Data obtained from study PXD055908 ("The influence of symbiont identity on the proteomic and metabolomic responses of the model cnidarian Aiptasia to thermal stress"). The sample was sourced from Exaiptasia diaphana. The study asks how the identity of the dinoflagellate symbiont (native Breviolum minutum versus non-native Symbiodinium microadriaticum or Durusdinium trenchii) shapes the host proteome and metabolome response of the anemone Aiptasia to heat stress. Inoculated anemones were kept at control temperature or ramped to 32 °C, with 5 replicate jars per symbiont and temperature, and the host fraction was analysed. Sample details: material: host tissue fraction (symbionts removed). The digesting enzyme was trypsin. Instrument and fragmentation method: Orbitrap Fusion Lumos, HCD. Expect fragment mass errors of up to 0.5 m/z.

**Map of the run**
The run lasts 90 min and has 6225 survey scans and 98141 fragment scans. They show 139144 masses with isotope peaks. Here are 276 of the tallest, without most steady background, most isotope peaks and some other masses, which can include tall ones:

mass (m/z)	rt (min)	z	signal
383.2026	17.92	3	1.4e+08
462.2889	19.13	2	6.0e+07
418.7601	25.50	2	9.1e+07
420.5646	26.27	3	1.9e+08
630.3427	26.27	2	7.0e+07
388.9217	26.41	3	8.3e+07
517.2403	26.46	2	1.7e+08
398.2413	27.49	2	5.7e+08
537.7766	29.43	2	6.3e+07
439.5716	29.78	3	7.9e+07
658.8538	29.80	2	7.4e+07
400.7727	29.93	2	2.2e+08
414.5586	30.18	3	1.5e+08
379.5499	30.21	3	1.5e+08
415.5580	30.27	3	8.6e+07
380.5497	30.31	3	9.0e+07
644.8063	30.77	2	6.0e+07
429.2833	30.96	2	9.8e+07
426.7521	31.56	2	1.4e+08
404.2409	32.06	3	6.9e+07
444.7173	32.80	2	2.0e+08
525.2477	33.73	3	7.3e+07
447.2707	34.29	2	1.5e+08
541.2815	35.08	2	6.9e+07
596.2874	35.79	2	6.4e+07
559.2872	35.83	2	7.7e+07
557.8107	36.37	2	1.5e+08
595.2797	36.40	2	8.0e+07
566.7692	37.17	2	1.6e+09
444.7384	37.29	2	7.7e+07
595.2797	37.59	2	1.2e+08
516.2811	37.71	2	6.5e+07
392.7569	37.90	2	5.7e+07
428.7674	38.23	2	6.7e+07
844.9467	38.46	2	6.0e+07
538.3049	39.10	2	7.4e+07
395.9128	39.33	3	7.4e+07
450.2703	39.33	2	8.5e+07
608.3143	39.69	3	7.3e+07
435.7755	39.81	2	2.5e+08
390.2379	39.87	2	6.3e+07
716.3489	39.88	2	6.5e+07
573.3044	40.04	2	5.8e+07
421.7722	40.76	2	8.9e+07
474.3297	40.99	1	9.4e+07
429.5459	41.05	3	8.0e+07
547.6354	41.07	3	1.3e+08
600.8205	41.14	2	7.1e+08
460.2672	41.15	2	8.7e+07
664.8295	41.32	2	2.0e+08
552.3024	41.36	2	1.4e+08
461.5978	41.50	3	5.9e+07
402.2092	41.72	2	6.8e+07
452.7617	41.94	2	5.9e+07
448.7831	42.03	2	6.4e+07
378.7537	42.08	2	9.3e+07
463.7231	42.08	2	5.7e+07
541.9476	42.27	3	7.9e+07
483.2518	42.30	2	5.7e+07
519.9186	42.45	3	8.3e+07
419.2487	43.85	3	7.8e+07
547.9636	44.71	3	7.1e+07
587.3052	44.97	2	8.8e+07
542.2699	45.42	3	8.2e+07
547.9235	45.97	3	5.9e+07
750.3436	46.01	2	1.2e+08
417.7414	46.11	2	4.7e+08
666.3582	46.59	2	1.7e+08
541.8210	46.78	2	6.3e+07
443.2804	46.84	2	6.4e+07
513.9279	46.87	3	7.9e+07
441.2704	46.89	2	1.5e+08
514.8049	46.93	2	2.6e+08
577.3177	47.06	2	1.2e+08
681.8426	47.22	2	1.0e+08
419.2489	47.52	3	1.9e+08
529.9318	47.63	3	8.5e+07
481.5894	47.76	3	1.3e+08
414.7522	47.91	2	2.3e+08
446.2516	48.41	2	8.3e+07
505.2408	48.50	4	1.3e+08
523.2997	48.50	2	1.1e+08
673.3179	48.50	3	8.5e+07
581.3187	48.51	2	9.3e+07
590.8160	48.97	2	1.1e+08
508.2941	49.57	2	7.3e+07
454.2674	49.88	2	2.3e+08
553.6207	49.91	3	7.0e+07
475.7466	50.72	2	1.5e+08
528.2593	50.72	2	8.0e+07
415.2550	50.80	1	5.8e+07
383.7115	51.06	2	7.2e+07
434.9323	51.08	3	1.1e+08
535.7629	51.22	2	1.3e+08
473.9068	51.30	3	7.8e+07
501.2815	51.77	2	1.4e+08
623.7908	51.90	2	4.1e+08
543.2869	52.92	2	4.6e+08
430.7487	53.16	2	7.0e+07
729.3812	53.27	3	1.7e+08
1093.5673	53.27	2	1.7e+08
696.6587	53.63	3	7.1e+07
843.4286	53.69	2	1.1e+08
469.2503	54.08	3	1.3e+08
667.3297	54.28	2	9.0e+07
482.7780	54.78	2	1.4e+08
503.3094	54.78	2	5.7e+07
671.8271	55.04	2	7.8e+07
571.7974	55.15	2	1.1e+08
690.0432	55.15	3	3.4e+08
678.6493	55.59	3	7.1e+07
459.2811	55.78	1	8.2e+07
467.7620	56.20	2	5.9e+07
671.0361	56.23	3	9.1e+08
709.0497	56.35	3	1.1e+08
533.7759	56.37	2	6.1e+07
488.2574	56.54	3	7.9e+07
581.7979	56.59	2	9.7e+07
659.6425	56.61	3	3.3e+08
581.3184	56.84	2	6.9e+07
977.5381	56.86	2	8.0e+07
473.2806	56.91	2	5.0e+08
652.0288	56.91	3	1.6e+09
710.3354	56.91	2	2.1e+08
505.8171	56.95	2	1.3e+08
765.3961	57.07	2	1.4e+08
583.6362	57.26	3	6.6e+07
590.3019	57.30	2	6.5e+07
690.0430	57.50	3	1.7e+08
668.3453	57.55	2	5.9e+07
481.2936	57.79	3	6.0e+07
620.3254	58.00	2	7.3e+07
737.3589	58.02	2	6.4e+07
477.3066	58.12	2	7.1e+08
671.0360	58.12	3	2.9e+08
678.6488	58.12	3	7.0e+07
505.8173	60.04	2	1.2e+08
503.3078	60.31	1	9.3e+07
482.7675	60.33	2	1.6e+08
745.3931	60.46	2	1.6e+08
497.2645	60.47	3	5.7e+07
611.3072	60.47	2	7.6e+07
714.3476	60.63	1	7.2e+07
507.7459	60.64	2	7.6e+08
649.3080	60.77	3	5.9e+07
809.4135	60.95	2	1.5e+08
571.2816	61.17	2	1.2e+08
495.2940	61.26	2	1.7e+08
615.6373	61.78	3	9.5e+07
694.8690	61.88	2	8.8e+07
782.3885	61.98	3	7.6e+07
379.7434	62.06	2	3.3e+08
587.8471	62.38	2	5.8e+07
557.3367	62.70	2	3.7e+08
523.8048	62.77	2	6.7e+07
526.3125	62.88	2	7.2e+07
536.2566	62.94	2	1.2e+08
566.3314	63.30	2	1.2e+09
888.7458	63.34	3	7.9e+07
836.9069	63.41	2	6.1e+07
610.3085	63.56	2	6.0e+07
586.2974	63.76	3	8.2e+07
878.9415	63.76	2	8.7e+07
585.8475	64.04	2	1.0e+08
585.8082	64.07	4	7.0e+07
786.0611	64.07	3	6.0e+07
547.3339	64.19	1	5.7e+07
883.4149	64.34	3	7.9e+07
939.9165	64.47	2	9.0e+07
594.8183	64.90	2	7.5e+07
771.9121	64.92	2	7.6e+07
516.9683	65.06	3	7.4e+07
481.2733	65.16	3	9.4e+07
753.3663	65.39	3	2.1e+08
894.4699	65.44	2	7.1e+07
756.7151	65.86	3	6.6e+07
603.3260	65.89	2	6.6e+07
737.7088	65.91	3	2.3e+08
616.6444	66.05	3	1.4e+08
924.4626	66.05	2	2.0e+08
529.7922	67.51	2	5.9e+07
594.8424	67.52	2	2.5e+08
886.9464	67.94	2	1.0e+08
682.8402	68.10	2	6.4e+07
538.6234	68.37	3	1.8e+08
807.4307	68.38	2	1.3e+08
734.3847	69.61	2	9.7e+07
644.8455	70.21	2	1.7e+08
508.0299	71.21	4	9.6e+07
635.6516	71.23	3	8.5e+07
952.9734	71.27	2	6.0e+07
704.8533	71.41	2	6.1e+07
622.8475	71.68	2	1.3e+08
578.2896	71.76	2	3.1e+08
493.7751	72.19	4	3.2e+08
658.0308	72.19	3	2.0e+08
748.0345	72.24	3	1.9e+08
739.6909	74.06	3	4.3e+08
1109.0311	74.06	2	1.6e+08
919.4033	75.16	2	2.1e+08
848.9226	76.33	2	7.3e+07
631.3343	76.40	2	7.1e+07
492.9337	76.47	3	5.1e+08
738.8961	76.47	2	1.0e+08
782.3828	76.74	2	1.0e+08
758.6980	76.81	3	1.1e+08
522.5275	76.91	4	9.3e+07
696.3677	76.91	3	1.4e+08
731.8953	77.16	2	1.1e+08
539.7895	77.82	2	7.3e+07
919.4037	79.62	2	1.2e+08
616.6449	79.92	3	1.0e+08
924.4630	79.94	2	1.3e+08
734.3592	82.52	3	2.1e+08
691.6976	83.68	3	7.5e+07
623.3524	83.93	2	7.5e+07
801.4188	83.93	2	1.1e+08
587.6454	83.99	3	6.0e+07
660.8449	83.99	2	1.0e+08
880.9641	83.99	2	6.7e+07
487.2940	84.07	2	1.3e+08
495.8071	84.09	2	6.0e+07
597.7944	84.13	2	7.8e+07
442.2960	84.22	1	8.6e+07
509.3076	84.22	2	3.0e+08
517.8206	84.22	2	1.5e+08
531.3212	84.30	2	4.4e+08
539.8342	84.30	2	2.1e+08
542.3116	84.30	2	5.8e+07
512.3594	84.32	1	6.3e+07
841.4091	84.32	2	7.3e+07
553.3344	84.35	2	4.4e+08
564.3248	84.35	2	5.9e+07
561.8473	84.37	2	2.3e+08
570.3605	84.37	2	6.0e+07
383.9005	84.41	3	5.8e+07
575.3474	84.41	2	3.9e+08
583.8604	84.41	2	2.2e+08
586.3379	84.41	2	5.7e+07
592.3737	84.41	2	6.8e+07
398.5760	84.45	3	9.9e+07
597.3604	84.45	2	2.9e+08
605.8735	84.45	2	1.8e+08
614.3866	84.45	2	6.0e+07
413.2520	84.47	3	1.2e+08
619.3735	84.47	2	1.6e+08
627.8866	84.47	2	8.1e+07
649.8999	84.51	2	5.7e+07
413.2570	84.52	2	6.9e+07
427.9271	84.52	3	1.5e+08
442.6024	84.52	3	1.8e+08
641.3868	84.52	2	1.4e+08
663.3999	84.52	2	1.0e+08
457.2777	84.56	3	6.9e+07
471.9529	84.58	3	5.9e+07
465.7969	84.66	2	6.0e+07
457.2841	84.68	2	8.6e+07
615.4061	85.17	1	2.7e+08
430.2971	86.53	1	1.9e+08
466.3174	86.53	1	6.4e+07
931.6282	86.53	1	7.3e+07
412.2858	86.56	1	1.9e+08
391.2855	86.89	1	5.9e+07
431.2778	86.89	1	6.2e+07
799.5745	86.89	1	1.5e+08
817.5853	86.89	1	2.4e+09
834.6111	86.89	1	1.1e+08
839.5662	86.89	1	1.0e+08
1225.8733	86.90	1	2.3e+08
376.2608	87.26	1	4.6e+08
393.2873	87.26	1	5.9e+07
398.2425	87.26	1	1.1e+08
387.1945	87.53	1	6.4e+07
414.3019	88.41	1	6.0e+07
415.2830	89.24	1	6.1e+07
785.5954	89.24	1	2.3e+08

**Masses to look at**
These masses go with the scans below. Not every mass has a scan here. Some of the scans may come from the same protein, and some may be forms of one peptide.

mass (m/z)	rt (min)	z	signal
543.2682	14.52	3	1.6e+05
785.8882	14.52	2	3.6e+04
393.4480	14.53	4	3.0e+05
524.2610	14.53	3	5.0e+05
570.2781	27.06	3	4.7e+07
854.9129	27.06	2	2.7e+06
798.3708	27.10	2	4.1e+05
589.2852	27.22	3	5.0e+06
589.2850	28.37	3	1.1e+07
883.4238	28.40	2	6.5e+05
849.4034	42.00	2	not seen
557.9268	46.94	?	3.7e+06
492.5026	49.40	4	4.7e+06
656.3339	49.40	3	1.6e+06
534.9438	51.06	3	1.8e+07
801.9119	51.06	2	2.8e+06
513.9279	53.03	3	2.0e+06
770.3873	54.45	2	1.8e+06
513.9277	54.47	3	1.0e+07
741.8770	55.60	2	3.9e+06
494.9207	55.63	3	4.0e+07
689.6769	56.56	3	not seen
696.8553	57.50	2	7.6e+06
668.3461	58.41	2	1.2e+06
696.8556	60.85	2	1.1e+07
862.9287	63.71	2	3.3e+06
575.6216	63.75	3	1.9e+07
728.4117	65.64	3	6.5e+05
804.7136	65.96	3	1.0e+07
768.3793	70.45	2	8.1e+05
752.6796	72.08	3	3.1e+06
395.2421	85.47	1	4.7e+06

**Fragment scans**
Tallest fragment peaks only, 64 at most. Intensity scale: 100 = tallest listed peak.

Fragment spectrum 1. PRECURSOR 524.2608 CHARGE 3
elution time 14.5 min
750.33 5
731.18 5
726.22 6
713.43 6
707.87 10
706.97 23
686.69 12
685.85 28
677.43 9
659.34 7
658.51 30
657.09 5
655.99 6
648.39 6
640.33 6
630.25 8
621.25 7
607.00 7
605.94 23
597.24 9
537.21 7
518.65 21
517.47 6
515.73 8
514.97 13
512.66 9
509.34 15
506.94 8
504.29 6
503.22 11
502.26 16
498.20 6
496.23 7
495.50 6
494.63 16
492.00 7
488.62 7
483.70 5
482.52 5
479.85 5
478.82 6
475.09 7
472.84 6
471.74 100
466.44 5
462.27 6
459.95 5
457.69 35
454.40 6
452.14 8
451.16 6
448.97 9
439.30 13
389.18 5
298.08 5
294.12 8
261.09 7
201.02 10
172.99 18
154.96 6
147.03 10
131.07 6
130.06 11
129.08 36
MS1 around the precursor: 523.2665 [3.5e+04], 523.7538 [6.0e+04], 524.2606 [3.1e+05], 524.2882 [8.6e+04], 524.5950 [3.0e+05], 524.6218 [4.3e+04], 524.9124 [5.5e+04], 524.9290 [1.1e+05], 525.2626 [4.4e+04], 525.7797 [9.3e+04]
Labelled peaks: 147.03 y(1), 261.09 y(2), 389.18 y(3), 502.26 y(4), 630.25 y(5), 605.94 y(10)++, 685.85 y(11)++, 457.69 y(11)+++, 750.33 y(12)++, 201.02 b(2), 498.20 b(4), 597.24 b(5), 726.22 b(6), 129.08 y(1)-H2O, 172.99 a(2)
Candidates:
1. AEC[+57.0215]HVENTKLQNK (99%)
From: Uncharacterized protein (A0A913WWE5)

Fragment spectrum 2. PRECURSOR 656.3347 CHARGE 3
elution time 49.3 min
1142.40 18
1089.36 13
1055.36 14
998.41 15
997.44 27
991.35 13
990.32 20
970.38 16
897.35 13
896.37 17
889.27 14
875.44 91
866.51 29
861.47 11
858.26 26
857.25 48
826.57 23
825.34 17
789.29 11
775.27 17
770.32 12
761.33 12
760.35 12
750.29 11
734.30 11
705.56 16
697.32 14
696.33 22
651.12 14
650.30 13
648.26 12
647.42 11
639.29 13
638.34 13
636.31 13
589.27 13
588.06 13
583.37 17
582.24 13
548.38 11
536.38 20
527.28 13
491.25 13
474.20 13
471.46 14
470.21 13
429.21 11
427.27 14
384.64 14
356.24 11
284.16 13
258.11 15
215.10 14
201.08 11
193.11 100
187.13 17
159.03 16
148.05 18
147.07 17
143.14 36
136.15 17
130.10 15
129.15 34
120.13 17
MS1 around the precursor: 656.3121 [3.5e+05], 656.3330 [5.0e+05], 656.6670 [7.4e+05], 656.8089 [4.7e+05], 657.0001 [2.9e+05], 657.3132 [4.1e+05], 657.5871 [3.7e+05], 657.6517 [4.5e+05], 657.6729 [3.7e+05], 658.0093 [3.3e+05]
Labelled peaks: 147.07 y(1), 284.16 y(2), 470.21 y(4), 583.37 y(5), 696.33 y(6), 825.34 y(7), 896.37 y(8), 997.44 y(9), 857.25 b(7), 429.21 b(7)++, 970.38 b(8), 536.38 b(9)++, 1142.40 b(10), 636.31 b(11)++, 129.15 y(1)-H2O, 875.44 y(15)-H2O++, 527.28 b(9)-H2O++, 650.30 precursor-H2O+++, 858.26 b(7) isotope, 998.41 y(9) isotope
Candidates:
1. AQERENEITAELLDAHK (98%)
From: Uncharacterized protein (A0A913WWE5)

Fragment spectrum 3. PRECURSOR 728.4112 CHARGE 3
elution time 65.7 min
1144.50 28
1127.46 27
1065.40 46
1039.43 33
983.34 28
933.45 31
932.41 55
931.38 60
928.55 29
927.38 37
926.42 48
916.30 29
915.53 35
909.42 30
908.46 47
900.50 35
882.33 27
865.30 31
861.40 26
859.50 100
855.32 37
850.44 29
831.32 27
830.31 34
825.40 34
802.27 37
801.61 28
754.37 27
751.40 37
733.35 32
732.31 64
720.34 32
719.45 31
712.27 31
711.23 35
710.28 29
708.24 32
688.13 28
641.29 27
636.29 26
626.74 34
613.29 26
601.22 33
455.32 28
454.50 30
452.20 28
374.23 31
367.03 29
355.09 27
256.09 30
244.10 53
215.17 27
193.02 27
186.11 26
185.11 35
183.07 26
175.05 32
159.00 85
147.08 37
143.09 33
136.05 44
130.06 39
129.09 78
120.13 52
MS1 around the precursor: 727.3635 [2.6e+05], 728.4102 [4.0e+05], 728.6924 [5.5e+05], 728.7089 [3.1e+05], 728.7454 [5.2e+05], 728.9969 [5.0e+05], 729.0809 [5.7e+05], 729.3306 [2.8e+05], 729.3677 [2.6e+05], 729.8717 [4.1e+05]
Labelled peaks: 147.08 y(1), 374.23 y(3), 244.10 y(4)++, 601.22 y(5), 830.31 y(7), 931.38 y(8), 1144.50 y(10), 900.50 y(16)++, 193.02 b(3)++, 641.29 b(5), 754.37 b(6), 825.40 b(7), 926.42 b(8), 1039.43 b(9), 626.74 b(11)++, 908.46 b(8)-H2O, 613.29 a(5), 909.42 b(8)-H2O isotope
Candidates:
1. NLREQIATINVTTQNINLK (99%)
From: Uncharacterized protein (A0A913WWE5)

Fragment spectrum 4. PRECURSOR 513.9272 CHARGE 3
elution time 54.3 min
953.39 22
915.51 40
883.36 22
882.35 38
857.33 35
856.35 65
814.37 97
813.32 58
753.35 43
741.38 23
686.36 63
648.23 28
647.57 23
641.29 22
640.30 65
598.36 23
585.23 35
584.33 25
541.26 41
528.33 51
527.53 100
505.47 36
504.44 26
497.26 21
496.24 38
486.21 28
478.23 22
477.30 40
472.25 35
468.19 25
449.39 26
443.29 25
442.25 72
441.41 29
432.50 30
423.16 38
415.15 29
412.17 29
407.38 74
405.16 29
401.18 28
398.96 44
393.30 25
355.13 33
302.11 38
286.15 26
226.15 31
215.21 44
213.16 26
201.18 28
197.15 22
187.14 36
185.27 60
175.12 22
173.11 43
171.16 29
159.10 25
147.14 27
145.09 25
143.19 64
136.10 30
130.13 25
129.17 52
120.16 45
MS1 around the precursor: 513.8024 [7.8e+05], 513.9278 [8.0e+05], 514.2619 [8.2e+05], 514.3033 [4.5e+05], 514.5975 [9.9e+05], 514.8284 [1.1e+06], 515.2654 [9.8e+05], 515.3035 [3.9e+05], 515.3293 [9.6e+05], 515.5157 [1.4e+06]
Labelled peaks: none
Candidates: no reliable match

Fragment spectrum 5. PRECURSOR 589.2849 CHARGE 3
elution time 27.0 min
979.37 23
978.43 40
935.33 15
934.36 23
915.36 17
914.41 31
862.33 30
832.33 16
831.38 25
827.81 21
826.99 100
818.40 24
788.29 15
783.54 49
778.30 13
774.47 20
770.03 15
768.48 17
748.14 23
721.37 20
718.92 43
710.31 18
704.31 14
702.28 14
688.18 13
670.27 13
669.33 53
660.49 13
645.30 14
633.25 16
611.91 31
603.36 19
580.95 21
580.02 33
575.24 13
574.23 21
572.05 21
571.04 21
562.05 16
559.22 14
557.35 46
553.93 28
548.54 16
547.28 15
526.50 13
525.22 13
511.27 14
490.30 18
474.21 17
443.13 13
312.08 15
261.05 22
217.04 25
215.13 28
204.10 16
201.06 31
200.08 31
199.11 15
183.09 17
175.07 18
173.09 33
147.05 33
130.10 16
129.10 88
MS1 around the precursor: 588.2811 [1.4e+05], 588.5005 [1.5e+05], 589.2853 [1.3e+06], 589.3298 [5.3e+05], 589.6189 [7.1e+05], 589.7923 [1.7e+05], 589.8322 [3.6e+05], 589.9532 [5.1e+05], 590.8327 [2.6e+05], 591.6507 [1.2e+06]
Labelled peaks: 147.05 y(1), 204.10 y(2), 574.23 y(5), 721.37 y(6), 611.91 y(10)++, 669.33 y(11)++, 718.92 y(12)++, 783.54 y(13)++, 826.99 y(14)++, 129.10 y(1)-H2O, 704.31 y(6)-NH3, 183.09 b(2)-H2O, 312.08 b(3)-H2O, 173.09 a(2)
Candidates:
1. ISEVDSD[+57.0215]NKFNQQGK (55%)
2. ISEVD[+57.0215]SDNKFNQQGK (10%)
3. ISEVDSDNK[+57.0215]FNQQGK (10%)
The doubt is over which residue is modified.
From: Uncharacterized protein (A0A913WWE5), if the peptide is right

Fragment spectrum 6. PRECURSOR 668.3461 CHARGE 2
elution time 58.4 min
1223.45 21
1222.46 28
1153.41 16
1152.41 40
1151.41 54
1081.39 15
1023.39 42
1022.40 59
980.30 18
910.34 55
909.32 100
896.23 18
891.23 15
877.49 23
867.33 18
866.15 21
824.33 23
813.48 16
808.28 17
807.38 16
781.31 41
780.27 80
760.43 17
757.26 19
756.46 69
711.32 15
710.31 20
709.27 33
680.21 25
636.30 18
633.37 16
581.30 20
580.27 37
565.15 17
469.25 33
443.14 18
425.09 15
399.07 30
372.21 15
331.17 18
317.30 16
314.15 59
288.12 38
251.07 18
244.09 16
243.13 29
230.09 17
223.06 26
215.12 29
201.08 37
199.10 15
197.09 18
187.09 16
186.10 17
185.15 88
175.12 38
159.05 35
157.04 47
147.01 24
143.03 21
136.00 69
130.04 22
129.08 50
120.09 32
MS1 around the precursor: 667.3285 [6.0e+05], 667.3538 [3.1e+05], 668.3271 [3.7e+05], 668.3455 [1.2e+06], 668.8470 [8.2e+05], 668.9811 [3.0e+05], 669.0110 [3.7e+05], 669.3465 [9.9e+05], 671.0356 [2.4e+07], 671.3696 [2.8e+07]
Labelled peaks: 175.12 y(1), 288.12 y(2), 580.27 y(4), 709.27 y(5), 780.27 y(6), 909.32 y(7), 1022.40 y(8), 1151.41 y(9), 1222.46 y(10), 185.15 b(2), 314.15 b(3), 157.04 a(2) or y(1)-H2O, 136.00 imm(Y), 710.31 y(5) isotope, 781.31 y(6) isotope, 910.34 y(7) isotope, 1023.39 y(8) isotope, 1152.41 y(9) isotope, 1223.45 y(10) isotope
Candidates:
1. IAELEAEYEIR (99%)
From: Uncharacterized protein (A0A913WWE5)

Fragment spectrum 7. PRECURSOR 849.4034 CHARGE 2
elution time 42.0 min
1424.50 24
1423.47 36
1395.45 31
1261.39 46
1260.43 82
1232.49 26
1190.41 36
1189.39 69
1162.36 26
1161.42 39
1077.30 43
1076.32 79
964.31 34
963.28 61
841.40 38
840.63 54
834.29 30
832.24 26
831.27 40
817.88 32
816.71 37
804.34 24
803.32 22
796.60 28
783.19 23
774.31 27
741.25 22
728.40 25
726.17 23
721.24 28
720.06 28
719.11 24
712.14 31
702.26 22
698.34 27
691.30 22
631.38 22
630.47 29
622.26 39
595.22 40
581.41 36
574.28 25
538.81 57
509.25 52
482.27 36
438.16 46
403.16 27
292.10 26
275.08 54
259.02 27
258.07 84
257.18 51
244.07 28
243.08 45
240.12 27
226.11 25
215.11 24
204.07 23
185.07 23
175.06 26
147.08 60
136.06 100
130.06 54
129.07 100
Labelled peaks: 147.08 y(1), 275.08 y(2), 438.16 y(3), 509.25 y(4), 622.26 y(5), 728.40 y(11)++, 243.08 b(2), 403.16 b(3), 719.11 b(5), 834.29 b(6), 963.28 b(7), 482.27 b(7)++, 1076.32 b(8), 538.81 b(8)++, 1189.39 b(9), 595.22 b(9)++, 1260.43 b(10), 1423.47 b(11), 129.07 y(1)-H2O, 257.18 y(2)-H2O, 702.26 b(5)-NH3, 215.11 a(2), 691.30 a(5), 1232.49 a(10), 840.63 precursor-H2O++, 136.06 imm(Y), 964.31 b(7) isotope, 1077.30 b(8) isotope, 1190.41 b(9) isotope, 1261.39 b(10) isotope, 1424.50 b(11) isotope
Candidates:
1. LEC[+57.0215]C[+57.0215]RDEILAYQK (99%)
From: Uncharacterized protein (A0A913WWE5)

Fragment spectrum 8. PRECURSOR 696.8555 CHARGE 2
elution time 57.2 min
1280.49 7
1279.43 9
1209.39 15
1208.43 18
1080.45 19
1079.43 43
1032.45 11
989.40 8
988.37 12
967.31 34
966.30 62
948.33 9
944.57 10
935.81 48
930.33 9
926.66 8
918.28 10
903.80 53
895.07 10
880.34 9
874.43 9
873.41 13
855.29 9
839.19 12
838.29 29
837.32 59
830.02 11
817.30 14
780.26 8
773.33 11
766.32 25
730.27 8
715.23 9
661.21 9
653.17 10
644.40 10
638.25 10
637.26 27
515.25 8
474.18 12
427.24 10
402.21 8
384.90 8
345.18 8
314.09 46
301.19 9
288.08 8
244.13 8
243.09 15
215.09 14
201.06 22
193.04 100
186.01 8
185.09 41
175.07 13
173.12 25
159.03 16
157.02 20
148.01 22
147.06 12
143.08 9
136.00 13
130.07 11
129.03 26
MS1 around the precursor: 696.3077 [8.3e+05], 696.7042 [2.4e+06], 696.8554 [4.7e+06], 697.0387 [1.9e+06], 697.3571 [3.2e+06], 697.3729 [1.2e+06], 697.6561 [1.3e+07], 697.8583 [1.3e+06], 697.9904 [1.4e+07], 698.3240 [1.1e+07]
Compared with scan 6, the neutral mass is about 57.02 Da heavier. The peaks in common include that scan's b(2), b(3), y(1) and y(2). Shifted by that mass: that scan's y(4) to 637.26, y(5) to 766.32, y(6) to 837.32, y(7) to 966.30, y(8) to 1079.43.
Labelled peaks: 175.07 y(1), 288.08 y(2), 474.18 y(3), 637.26 y(4), 766.32 y(5), 837.32 y(6), 966.30 y(7), 1079.43 y(8), 1208.43 y(9), 1279.43 y(10), 185.09 b(2), 314.09 b(3), 427.24 b(4), 948.33 y(7)-H2O, 157.02 a(2) or y(1)-H2O, 136.00 imm(Y), 638.25 y(4) isotope, 838.29 y(6) isotope, 967.31 y(7) isotope, 1080.45 y(8) isotope, 1209.39 y(9) isotope, 1280.49 y(10) isotope
Candidates:
1. IAELEAEYE[+57.0215]IR (70%)
From: Uncharacterized protein (A0A913WWE5), if the peptide is right

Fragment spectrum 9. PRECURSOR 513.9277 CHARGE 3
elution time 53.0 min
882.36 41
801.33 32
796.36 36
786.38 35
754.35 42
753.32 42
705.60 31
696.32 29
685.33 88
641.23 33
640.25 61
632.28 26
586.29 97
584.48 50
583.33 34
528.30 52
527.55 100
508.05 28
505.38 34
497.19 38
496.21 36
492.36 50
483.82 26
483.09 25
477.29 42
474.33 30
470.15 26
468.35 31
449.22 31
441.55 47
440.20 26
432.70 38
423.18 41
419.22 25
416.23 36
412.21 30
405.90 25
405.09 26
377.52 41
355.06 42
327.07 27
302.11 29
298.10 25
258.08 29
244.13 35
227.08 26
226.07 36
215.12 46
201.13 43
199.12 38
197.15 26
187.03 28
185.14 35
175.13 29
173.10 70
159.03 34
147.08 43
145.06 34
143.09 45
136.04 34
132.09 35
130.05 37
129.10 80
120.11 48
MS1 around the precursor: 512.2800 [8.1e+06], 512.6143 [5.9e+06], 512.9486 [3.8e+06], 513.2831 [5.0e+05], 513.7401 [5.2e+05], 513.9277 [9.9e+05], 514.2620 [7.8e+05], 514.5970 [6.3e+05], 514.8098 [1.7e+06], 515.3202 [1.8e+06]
Labelled peaks: none
Candidates: none found

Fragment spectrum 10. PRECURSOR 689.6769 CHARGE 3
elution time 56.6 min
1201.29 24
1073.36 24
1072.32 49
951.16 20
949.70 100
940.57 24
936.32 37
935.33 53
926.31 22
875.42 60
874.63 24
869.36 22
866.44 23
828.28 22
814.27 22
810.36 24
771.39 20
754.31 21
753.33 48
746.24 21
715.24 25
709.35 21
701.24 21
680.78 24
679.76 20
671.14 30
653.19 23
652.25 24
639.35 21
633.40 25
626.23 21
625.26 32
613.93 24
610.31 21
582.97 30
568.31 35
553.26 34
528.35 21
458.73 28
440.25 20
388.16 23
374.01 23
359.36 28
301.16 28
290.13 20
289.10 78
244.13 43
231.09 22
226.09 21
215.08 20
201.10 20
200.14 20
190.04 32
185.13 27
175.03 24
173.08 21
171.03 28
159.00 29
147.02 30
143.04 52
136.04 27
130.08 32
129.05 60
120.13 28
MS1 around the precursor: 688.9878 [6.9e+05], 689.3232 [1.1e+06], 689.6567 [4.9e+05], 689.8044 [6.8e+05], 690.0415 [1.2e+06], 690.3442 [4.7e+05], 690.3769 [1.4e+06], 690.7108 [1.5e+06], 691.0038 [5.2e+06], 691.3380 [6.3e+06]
Labelled peaks: 175.03 y(1), 440.25 y(3), 553.26 y(4), 652.25 y(5), 753.33 y(6), 866.44 y(7), 715.24 b(5), 828.28 b(6), 1072.32 b(8), 1201.29 b(9), 814.27 b(13)++, 810.36 b(6)-H2O, 869.36 b(14)-H2O++, 754.31 y(6) isotope, 1073.36 b(8) isotope
Candidates:
1. ERNE[+57.0215]ELEDELTVLQHR (30%)
2. E[+57.0215]RNEELEDELTVLQHR (30%)
3. [+57.0215]-ERNEELEDELTVLQHR (10%)
The doubt is over which residue is modified.
From: Uncharacterized protein (A0A913WWE5), if the peptide is right

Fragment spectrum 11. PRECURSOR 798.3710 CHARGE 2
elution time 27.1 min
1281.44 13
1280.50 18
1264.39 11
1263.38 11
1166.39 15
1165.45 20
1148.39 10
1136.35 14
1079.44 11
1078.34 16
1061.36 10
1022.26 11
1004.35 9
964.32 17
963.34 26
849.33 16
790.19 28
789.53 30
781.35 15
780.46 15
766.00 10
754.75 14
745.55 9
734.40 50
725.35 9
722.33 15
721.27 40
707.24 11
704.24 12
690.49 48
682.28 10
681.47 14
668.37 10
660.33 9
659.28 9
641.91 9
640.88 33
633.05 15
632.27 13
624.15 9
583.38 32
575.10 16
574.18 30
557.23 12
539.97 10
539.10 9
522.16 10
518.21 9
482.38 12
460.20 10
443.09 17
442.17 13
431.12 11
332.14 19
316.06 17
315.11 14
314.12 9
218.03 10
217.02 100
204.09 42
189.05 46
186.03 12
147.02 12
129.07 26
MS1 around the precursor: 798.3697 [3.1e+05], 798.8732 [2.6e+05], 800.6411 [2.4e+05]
Labelled peaks: 147.02 y(1), 204.09 y(2), 332.14 y(3), 460.20 y(4), 574.18 y(5), 721.27 y(6), 849.33 y(7), 963.34 y(8), 482.38 y(8)++, 1078.34 y(9), 539.97 y(9)++, 1165.45 y(10), 583.38 y(10)++, 1280.50 y(11), 640.88 y(11)++, 690.49 y(12)++, 754.75 y(13)++, 217.02 b(2), 316.06 b(3), 431.12 b(4), 518.21 b(5), 633.05 b(6), 1022.26 b(9), 1136.35 b(10), 1264.39 b(11), 725.35 b(13)++, 129.07 y(1)-H2O, 186.03 y(2)-H2O, 314.12 y(3)-H2O, 315.11 y(3)-NH3, 442.17 y(4)-H2O, 443.09 y(4)-NH3, 704.24 y(6)-NH3, 1061.36 y(9)-NH3, 1148.39 y(10)-NH3, 1004.35 b(9)-H2O, 189.05 a(2), 789.53 precursor-H2O++, 722.33 y(6) isotope, 964.32 y(8) isotope, 1079.44 y(9) isotope, 1166.39 y(10) isotope, 1281.44 y(11) isotope
Candidates:
1. SEVDSDNKFNQQGK (99%)
From: Uncharacterized protein (A0A913WWE5)

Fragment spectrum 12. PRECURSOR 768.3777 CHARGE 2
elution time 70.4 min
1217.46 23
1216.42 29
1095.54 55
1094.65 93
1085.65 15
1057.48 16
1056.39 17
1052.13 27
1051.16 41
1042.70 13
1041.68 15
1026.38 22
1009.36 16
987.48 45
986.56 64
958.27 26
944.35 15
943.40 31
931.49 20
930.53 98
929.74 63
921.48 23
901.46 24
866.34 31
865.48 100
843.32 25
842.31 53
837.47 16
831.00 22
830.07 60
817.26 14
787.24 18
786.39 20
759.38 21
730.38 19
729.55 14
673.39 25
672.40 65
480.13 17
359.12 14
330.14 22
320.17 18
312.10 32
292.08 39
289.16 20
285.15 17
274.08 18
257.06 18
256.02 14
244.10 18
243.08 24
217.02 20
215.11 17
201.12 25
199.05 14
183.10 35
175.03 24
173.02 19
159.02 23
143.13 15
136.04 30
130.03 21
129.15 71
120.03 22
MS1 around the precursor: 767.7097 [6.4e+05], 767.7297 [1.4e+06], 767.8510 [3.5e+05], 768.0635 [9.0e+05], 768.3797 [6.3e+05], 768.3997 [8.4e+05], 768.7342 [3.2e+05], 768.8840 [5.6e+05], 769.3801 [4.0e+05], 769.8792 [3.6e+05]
Labelled peaks: 175.03 y(1), 837.47 y(7), 1094.65 y(9), 201.12 b(2), 786.39 b(7), 901.46 b(8), 958.27 b(9), 285.15 y(2)-H2O, 183.10 b(2)-H2O, 173.02 a(2), 759.38 precursor-H2O++, 120.03 imm(F), 1095.54 y(9) isotope
Candidates:
1. EALQAE[+57.0215]SDGFQKR (35%)
From: Uncharacterized protein (A0A913WWE5), if the peptide is right

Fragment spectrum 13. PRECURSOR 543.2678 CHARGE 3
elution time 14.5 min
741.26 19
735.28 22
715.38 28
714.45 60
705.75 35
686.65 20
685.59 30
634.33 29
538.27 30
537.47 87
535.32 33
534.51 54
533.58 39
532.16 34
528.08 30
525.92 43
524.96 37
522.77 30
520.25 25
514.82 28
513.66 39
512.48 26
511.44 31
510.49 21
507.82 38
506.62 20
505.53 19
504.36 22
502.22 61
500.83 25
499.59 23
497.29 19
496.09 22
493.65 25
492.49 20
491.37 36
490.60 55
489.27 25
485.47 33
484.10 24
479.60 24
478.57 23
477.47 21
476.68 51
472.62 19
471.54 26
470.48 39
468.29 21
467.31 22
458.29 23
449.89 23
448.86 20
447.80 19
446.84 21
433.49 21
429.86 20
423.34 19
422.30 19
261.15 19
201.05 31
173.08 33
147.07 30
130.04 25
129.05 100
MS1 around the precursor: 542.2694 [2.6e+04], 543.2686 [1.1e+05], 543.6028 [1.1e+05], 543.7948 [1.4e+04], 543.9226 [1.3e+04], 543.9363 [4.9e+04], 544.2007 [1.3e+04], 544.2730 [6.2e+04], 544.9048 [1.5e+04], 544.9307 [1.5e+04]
Labelled peaks: 147.07 y(1), 261.15 y(2), 502.22 y(4), 634.33 y(10)++, 714.45 y(11)++, 476.68 y(11)+++, 201.05 b(2), 741.26 b(12)++, 129.05 y(1)-H2O, 173.08 a(2)
Candidates:
1. AEC[+57.0215]H[+57.0215]VENTKLQNK (45%)
2. AEC[+57.0215]HVE[+57.0215]NTKLQNK (5%)
The doubt is over which residue is modified.
From: Uncharacterized protein (A0A913WWE5), if the peptide is right

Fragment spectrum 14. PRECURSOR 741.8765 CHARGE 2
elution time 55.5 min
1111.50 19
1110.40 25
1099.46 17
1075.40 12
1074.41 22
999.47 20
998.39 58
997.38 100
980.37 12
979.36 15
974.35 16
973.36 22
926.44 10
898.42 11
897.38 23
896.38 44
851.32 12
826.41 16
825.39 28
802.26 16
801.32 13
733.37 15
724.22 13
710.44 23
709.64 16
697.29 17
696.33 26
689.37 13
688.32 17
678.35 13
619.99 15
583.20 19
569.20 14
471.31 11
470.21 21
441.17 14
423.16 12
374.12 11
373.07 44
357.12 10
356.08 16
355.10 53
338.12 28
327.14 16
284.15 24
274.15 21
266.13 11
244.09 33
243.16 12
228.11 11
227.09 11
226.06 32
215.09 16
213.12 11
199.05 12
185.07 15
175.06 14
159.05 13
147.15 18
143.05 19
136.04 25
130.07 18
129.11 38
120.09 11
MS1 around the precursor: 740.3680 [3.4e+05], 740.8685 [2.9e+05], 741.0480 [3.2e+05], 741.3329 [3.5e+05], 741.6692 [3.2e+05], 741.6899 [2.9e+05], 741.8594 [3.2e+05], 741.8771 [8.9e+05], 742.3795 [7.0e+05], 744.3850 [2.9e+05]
Relative to scan 2, the neutral mass is about 484.24 Da lighter. Recurring here: that scan's y(1), y(2), y(4), y(5), y(6), y(7), y(8) and y(9). Moved by the same mass: scan 2's b(7) to 373.07 (b(3) here).
Labelled peaks: 147.15 y(1), 284.15 y(2), 355.10 y(3), 470.21 y(4), 583.20 y(5), 696.33 y(6), 825.39 y(7), 896.38 y(8), 997.38 y(9), 244.09 b(2), 373.07 b(3), 129.11 y(1)-H2O, 266.13 y(2)-H2O, 338.12 y(3)-NH3, 678.35 y(6)-H2O, 226.06 b(2)-H2O, 569.20 b(5)-H2O, 1110.40 y(10) or b(10)-H2O, 374.12 b(3) isotope, 826.41 y(7) isotope, 897.38 y(8) isotope, 998.39 y(9) isotope
Candidates:
1. ENEITAELLDAHK (99%)
From: Uncharacterized protein (A0A913WWE5)

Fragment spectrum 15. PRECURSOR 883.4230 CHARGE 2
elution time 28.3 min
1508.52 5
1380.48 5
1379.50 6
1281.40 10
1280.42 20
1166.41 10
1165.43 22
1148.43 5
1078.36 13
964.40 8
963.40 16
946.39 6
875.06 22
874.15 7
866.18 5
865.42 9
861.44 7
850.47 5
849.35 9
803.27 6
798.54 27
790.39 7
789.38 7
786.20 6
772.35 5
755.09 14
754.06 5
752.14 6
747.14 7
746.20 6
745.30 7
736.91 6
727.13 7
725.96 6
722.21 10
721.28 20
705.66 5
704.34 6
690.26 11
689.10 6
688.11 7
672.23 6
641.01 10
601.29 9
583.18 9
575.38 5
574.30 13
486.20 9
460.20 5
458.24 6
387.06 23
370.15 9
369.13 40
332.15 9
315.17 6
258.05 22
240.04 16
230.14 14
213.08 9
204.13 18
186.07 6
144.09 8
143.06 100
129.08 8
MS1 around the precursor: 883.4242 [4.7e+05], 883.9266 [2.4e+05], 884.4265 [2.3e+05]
Compared with scan 11, this peptide measures about 170.10 Da heavier. Recurring here: scan 11's y(7), y(8), y(9), y(10), y(11), y(11)++, y(12)++ and y(13)++. Moved by the same mass: scan 11's b(2) to 387.06 (b(3) here), b(3) to 486.20 (b(4) here), b(4) to 601.29 (b(5) here), b(5) to 688.11 (b(6) here), b(6) to 803.27 (b(7) here).
Labelled peaks: 204.13 y(2), 332.15 y(3), 460.20 y(4), 574.30 y(5), 721.28 y(6), 849.35 y(7), 963.40 y(8), 1078.36 y(9), 1165.43 y(10), 1280.42 y(11), 641.01 y(11)++, 1379.50 y(12), 690.26 y(12)++, 1508.52 y(13), 755.09 y(13)++, 798.54 y(14)++, 258.05 b(2), 387.06 b(3), 486.20 b(4), 601.29 b(5), 688.11 b(6), 803.27 b(7), 129.08 y(1)-H2O, 186.07 y(2)-H2O, 315.17 y(3)-NH3, 704.34 y(6)-NH3, 946.39 y(8)-NH3, 1148.43 y(10)-NH3, 789.38 y(14)-H2O++, 240.04 b(2)-H2O, 369.13 b(3)-H2O, 583.18 b(5)-H2O, 786.20 b(7)-NH3, 143.06 a(1), 230.14 a(2), 458.24 a(4), 370.15 b(3)-H2O isotope, 575.38 y(5) isotope, 722.21 y(6) isotope, 850.47 y(7) isotope, 964.40 y(8) isotope, 1166.41 y(10) isotope, 1281.40 y(11) isotope, 1380.48 y(12) isotope
Candidates:
1. [+57.0215]-ISEVDSDNKFNQQGK (85%)
From: Uncharacterized protein (A0A913WWE5)

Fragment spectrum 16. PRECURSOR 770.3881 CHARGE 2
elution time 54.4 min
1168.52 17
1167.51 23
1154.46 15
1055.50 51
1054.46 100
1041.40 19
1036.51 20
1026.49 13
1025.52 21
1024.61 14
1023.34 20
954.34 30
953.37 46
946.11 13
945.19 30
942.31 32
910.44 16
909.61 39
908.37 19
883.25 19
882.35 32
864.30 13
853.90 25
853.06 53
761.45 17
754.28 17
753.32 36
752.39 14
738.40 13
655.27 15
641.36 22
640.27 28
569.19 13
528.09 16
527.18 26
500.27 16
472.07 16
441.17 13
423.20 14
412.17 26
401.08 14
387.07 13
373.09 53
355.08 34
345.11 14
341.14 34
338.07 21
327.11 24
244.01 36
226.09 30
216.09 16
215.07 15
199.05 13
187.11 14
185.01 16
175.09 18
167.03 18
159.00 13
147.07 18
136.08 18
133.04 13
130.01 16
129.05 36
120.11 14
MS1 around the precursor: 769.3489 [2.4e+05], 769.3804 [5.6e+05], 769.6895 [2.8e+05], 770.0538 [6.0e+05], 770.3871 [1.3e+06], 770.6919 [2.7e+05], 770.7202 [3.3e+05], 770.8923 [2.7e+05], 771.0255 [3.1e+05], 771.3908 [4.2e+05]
Relative to scan 14, the neutral mass is about 57.02 Da heavier. The peaks in common include scan 14's b(2), b(3) and y(1). Shifted by that mass: scan 14's y(2) to 341.14, y(3) to 412.17, y(4) to 527.18, y(5) to 640.27, y(6) to 753.32.
Labelled peaks: 147.07 y(1), 341.14 y(2), 412.17 y(3), 527.18 y(4), 640.27 y(5), 753.32 y(6), 882.35 y(7), 953.37 y(8), 1054.46 y(9), 1167.51 y(10), 244.01 b(2), 373.09 b(3), 129.05 y(1)-H2O, 1036.51 y(9)-H2O, 226.09 b(2)-H2O, 355.08 b(3)-H2O, 569.19 b(5)-H2O, 216.09 a(2), 345.11 a(3), 761.45 precursor-H2O++, 754.28 y(6) isotope, 883.25 y(7) isotope, 954.34 y(8) isotope, 1055.50 y(9) isotope, 1168.52 y(10) isotope
Candidates:
1. ENEITAELLDAH[+57.0215]K (75%)
From: Uncharacterized protein (A0A913WWE5), if the peptide is right

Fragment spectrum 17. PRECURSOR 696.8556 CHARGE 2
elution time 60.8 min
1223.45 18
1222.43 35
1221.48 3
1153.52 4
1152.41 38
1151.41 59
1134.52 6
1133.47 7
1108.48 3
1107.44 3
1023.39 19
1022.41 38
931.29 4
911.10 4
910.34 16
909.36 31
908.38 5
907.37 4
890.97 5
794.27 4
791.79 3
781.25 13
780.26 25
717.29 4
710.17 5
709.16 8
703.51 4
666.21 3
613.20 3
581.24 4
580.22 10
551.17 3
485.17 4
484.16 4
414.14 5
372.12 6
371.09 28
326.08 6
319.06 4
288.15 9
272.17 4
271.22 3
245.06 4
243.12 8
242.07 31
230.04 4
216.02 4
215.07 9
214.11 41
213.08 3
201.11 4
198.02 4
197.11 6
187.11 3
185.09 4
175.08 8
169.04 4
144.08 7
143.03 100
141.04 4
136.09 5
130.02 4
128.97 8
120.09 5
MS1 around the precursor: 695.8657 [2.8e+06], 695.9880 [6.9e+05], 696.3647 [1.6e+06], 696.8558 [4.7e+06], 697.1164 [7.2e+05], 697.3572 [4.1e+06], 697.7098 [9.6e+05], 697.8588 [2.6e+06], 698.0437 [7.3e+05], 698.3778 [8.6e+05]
Against scan 6, the neutral mass is about 57.02 Da heavier. Recurring here: that scan's y(2), y(4), y(5), y(6), y(7), y(8), y(9) and y(10). Moved by the same mass: scan 6's b(2) to 242.07, b(3) to 371.09.
Labelled peaks: 175.08 y(1), 288.15 y(2), 580.22 y(4), 709.16 y(5), 780.26 y(6), 909.36 y(7), 1022.41 y(8), 1151.41 y(9), 1222.43 y(10), 242.07 b(2), 371.09 b(3), 484.16 b(4), 613.20 b(5), 1133.47 y(9)-H2O, 666.21 b(6)-H2O, 143.03 a(1), 214.11 a(2), 136.09 imm(Y), 372.12 b(3) isotope, 581.24 y(4) isotope, 781.25 y(6) isotope, 910.34 y(7) isotope, 1023.39 y(8) isotope, 1152.41 y(9) isotope, 1223.45 y(10) isotope
Candidates:
1. [+57.0215]-IAELEAEYEIR (75%)
From: Uncharacterized protein (A0A913WWE5), if the peptide is right

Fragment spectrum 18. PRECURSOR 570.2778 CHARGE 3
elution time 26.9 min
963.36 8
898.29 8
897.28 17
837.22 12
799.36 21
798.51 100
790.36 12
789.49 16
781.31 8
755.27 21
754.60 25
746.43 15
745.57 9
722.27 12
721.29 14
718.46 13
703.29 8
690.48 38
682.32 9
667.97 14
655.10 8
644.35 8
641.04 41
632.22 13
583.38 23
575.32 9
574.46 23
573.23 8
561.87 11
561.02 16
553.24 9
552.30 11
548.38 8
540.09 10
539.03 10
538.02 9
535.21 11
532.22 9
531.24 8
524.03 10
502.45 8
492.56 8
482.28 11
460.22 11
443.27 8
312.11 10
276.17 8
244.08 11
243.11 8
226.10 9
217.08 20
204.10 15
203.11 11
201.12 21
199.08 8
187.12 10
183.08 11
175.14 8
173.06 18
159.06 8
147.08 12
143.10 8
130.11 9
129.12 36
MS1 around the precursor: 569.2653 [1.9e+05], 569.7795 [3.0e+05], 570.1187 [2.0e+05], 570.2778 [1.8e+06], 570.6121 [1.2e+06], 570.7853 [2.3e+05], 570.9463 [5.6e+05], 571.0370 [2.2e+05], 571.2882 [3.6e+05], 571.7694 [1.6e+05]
Relative to scan 15, this peptide measures about 57.02 Da lighter. Shared peaks include scan 15's y(2), y(4), y(6), y(11)++, y(12)++ and y(14)++. Shifted by that mass: scan 15's b(2) to 201.12.
Labelled peaks: 147.08 y(1), 204.10 y(2), 460.22 y(4), 721.29 y(6), 482.28 y(8)++, 540.09 y(9)++, 583.38 y(10)++, 641.04 y(11)++, 690.48 y(12)++, 798.51 y(14)++, 201.12 b(2), 129.12 y(1)-H2O, 187.12 y(2)-NH3, 703.29 y(6)-H2O, 183.08 b(2)-H2O, 312.11 b(3)-H2O, 173.06 a(2)
Candidates:
1. ISEVDSDNKFNQQGK (99%)
From: Uncharacterized protein (A0A913WWE5)

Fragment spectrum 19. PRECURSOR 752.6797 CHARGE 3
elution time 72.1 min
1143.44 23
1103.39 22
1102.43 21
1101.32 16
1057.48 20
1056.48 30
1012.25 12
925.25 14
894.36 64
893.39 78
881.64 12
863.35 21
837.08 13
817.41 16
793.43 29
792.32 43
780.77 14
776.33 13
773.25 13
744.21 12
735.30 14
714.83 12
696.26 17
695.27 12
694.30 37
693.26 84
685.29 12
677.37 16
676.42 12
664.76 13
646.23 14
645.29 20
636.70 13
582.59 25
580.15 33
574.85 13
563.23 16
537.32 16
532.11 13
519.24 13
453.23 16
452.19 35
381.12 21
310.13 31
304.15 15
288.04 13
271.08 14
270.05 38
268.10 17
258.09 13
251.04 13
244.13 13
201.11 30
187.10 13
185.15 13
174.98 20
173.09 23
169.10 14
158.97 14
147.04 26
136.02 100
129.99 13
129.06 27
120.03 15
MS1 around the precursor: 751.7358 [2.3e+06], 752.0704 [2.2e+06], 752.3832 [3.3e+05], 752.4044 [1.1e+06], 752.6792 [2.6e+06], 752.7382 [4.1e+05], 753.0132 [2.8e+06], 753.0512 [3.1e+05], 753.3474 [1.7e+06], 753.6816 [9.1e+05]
Labelled peaks: 147.04 y(1), 310.13 y(2), 381.12 y(3), 452.19 y(4), 580.15 y(5), 693.26 y(6), 792.32 y(7), 893.39 y(8), 1056.48 y(9), 1143.44 y(10), 863.35 y(15)++, 174.98 b(2), 288.04 b(3), 532.11 b(5), 925.25 b(8), 1012.25 b(9), 129.06 y(1)-H2O, 270.05 b(3)-H2O, 563.23 y(5)-NH3 or y(10)-H2O++, 136.02 imm(Y), 694.30 y(6) isotope, 1057.48 y(9) isotope
Candidates:
1. SSIEDYDDSTSYTVLQAAYK (99%)
From: Uncharacterized protein (A0A913WWE5)

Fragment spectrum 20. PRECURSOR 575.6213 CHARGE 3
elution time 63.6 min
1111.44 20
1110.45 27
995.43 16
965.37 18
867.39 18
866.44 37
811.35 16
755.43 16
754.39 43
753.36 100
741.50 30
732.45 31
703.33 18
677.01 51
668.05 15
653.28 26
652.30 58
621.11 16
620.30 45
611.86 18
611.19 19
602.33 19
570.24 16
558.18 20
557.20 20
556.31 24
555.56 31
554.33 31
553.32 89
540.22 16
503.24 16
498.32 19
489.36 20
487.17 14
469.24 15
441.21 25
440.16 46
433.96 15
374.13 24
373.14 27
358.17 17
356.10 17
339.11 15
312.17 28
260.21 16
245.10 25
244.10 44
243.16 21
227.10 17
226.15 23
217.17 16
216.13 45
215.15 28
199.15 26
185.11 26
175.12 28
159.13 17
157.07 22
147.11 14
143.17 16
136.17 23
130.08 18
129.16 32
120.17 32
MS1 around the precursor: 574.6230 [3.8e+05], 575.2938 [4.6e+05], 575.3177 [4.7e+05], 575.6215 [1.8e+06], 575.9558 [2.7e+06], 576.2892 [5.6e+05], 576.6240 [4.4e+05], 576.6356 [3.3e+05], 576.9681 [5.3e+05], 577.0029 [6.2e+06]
Labelled peaks: 175.12 y(1), 312.17 y(2), 440.16 y(3), 553.32 y(4), 652.30 y(5), 753.36 y(6), 866.44 y(7), 433.96 y(7)++, 995.43 y(8), 498.32 y(8)++, 1110.45 y(9), 555.56 y(9)++, 620.30 y(10)++, 677.01 y(11)++, 741.50 y(12)++, 244.10 b(2), 373.14 b(3), 487.17 b(8)++, 356.10 b(3)-NH3, 216.13 a(2), 157.07 y(1)-H2O or y(2)++, 554.33 y(4) isotope, 653.28 y(5) isotope, 754.39 y(6) isotope, 867.39 y(7) isotope, 1111.44 y(9) isotope
Candidates:
1. NEELEDELTVLQHR (99%)
From: Uncharacterized protein (A0A913WWE5)

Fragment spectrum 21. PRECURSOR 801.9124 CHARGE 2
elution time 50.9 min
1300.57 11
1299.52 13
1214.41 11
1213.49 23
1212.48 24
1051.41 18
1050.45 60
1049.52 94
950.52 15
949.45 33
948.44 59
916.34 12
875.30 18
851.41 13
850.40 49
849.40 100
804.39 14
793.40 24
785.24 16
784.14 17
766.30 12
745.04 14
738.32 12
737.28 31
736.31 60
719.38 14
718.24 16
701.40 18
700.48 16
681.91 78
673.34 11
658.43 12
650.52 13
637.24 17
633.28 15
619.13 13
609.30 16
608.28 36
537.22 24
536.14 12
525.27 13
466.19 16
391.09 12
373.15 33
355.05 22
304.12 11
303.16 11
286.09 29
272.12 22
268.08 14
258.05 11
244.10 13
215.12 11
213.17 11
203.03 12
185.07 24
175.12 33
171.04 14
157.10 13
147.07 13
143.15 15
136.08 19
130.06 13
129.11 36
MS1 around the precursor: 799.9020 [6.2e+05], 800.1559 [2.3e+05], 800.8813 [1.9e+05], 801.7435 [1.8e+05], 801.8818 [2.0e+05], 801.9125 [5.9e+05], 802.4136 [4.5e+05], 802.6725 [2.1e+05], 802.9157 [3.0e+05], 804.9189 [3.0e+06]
Labelled peaks: 175.12 y(1), 303.16 y(2), 466.19 y(3), 537.22 y(4), 608.28 y(5), 736.31 y(6), 849.40 y(7), 948.44 y(8), 1049.52 y(9), 525.27 y(9)++, 1212.48 y(10), 1299.52 y(11), 650.52 y(11)++, 203.03 b(2), 304.12 b(3), 391.09 b(4), 157.10 y(1)-H2O, 718.24 y(6)-H2O, 185.07 b(2)-H2O, 373.15 b(4)-H2O, 536.14 b(5)-H2O, 637.24 b(6)-H2O, 286.09 y(2)-NH3 or b(3)-H2O, 136.08 imm(Y), 609.30 y(5) isotope, 737.28 y(6) isotope, 850.40 y(7) isotope, 949.45 y(8) isotope, 1050.45 y(9) isotope
Candidates:
1. DSTSYTVLQAAYKR (99%)
From: Uncharacterized protein (A0A913WWE5)

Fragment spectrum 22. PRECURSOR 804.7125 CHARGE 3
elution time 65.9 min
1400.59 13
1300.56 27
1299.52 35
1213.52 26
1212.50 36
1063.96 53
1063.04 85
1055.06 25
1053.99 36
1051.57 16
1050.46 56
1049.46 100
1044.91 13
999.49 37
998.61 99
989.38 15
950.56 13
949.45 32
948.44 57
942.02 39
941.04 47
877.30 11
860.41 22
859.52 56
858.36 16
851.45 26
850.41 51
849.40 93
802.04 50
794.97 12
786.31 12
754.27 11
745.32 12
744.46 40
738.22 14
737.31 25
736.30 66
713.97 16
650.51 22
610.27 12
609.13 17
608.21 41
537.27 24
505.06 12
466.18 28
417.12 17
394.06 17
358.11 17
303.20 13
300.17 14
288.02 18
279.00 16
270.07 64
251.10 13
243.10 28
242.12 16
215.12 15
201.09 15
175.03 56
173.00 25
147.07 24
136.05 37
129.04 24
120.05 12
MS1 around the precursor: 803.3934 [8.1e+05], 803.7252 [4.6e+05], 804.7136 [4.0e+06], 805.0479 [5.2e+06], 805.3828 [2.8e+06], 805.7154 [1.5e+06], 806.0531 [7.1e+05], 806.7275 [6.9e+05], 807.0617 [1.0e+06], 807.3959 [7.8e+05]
Compared with scan 19, the neutral mass is about 156.10 Da heavier. Shared peaks include scan 19's b(3). Shifted by that mass: that scan's y(1) to 303.20 (y(2) here), y(2) to 466.18 (y(3) here), y(3) to 537.27 (y(4) here), y(4) to 608.21 (y(5) here), y(5) to 736.30 (y(6) here).
Labelled peaks: 175.03 y(1), 303.20 y(2), 466.18 y(3), 537.27 y(4), 608.21 y(5), 736.30 y(6), 849.40 y(7), 948.44 y(8), 1049.46 y(9), 1212.50 y(10), 1299.52 y(11), 650.51 y(11)++, 1400.59 y(12), 744.46 y(13)++, 802.04 y(14)++, 859.52 y(15)++, 941.04 y(16)++, 998.61 y(17)++, 1063.04 y(18)++, 288.02 b(3), 417.12 b(4), 989.38 y(17)-H2O++, 270.07 b(3)-H2O, 136.05 imm(Y), 609.13 y(5) isotope, 737.31 y(6) isotope, 850.41 y(7) isotope, 949.45 y(8) isotope, 1050.46 y(9) isotope, 1213.52 y(10) isotope, 1300.56 y(11) isotope
Candidates:
1. SSIEDYDDSTSYTVLQAAYKR (99%)
From: Uncharacterized protein (A0A913WWE5)

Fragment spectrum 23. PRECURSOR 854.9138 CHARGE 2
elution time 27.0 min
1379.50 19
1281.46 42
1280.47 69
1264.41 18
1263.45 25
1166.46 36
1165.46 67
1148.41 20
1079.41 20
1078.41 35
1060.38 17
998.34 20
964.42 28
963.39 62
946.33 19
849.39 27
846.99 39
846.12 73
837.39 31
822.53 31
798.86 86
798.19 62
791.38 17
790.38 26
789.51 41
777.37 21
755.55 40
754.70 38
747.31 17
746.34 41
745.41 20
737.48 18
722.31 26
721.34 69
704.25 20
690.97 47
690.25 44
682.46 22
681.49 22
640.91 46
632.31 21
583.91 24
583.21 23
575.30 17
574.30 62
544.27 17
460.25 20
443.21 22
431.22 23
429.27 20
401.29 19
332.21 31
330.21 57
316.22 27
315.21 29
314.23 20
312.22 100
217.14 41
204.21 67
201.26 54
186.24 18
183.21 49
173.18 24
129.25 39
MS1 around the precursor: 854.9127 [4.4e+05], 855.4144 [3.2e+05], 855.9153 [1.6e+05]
The same neutral mass as scan 18, in a different charge state and at about the same time. Recurring here: that scan's b(2), y(2), y(4), y(6), y(10)++, y(11)++, y(12)++ and y(14)++.
Labelled peaks: 204.21 y(2), 332.21 y(3), 460.25 y(4), 574.30 y(5), 721.34 y(6), 849.39 y(7), 963.39 y(8), 1078.41 y(9), 1165.46 y(10), 583.21 y(10)++, 1280.47 y(11), 640.91 y(11)++, 1379.50 y(12), 690.25 y(12)++, 798.86 y(14)++, 201.26 b(2), 330.21 b(3), 429.27 b(4), 544.27 b(5), 746.34 b(7), 129.25 y(1)-H2O, 186.24 y(2)-H2O, 314.23 y(3)-H2O, 315.21 y(3)-NH3, 443.21 y(4)-NH3, 704.25 y(6)-NH3, 681.49 y(12)-H2O++, 183.21 b(2)-H2O, 312.22 b(3)-H2O, 173.18 a(2), 401.29 a(4), 846.12 precursor-H2O++, 575.30 y(5) isotope, 722.31 y(6) isotope, 747.31 b(7) isotope, 964.42 y(8) isotope, 1079.41 y(9) isotope, 1166.46 y(10) isotope, 1281.46 y(11) isotope
Candidates:
1. ISEVDSDNKFNQQGK (99%)
From: Uncharacterized protein (A0A913WWE5)

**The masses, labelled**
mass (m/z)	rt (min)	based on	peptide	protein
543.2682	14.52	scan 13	AEC[+57.0215]H[+57.0215]VENTKLQNK (only a guess)	Uncharacterized protein (A0A913WWE5), if the peptide is right
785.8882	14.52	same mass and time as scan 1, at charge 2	AEC[+57.0215]HVENTKLQNK	Uncharacterized protein (A0A913WWE5)
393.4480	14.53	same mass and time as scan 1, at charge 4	AEC[+57.0215]HVENTKLQNK	Uncharacterized protein (A0A913WWE5)
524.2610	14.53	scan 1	AEC[+57.0215]HVENTKLQNK	Uncharacterized protein (A0A913WWE5)
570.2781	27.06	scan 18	ISEVDSDNKFNQQGK	Uncharacterized protein (A0A913WWE5)
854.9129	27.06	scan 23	ISEVDSDNKFNQQGK	Uncharacterized protein (A0A913WWE5)
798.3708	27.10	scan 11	SEVDSDNKFNQQGK	Uncharacterized protein (A0A913WWE5)
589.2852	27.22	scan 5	ISEVDSD[+57.0215]NKFNQQGK (uncertain)	Uncharacterized protein (A0A913WWE5), if the peptide is right
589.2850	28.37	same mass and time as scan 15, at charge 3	[+57.0215]-ISEVDSDNKFNQQGK	Uncharacterized protein (A0A913WWE5)
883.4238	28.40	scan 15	[+57.0215]-ISEVDSDNKFNQQGK	Uncharacterized protein (A0A913WWE5)
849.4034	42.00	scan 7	LEC[+57.0215]C[+57.0215]RDEILAYQK	Uncharacterized protein (A0A913WWE5)
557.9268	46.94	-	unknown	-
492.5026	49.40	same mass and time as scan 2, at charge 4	AQERENEITAELLDAHK	Uncharacterized protein (A0A913WWE5)
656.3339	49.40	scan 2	AQERENEITAELLDAHK	Uncharacterized protein (A0A913WWE5)
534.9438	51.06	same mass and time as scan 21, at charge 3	DSTSYTVLQAAYKR	Uncharacterized protein (A0A913WWE5)
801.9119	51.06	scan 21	DSTSYTVLQAAYKR	Uncharacterized protein (A0A913WWE5)
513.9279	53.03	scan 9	unknown	-
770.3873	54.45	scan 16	ENEITAELLDAH[+57.0215]K (uncertain)	Uncharacterized protein (A0A913WWE5), if the peptide is right
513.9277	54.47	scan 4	unknown	-
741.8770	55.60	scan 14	ENEITAELLDAHK	Uncharacterized protein (A0A913WWE5)
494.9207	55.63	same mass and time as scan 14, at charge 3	ENEITAELLDAHK	Uncharacterized protein (A0A913WWE5)
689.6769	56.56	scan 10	ERNE[+57.0215]ELEDELTVLQHR (only a guess)	Uncharacterized protein (A0A913WWE5), if the peptide is right
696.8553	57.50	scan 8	IAELEAEYE[+57.0215]IR (uncertain)	Uncharacterized protein (A0A913WWE5), if the peptide is right
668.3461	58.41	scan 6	IAELEAEYEIR	Uncharacterized protein (A0A913WWE5)
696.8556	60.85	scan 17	[+57.0215]-IAELEAEYEIR (uncertain)	Uncharacterized protein (A0A913WWE5), if the peptide is right
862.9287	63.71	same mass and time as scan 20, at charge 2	NEELEDELTVLQHR	Uncharacterized protein (A0A913WWE5)
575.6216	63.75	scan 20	NEELEDELTVLQHR	Uncharacterized protein (A0A913WWE5)
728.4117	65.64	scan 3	NLREQIATINVTTQNINLK	Uncharacterized protein (A0A913WWE5)
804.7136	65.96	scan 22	SSIEDYDDSTSYTVLQAAYKR	Uncharacterized protein (A0A913WWE5)
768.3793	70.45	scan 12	EALQAE[+57.0215]SDGFQKR (only a guess)	Uncharacterized protein (A0A913WWE5), if the peptide is right
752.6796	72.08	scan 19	SSIEDYDDSTSYTVLQAAYK	Uncharacterized protein (A0A913WWE5)
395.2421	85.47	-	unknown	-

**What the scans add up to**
- Scans 1, 2, 3, 6, 7, 11, 14, 15, 18, 19, 20, 21, 22 and 23: 12 peptides of Uncharacterized protein (A0A913WWE5). These scans cover residues 2514-2524, 2527-2564, 2575-2606 and 2622-2663 of its 2825 residues. Scans 5, 8, 10, 12, 13, 16 and 17 may belong here too.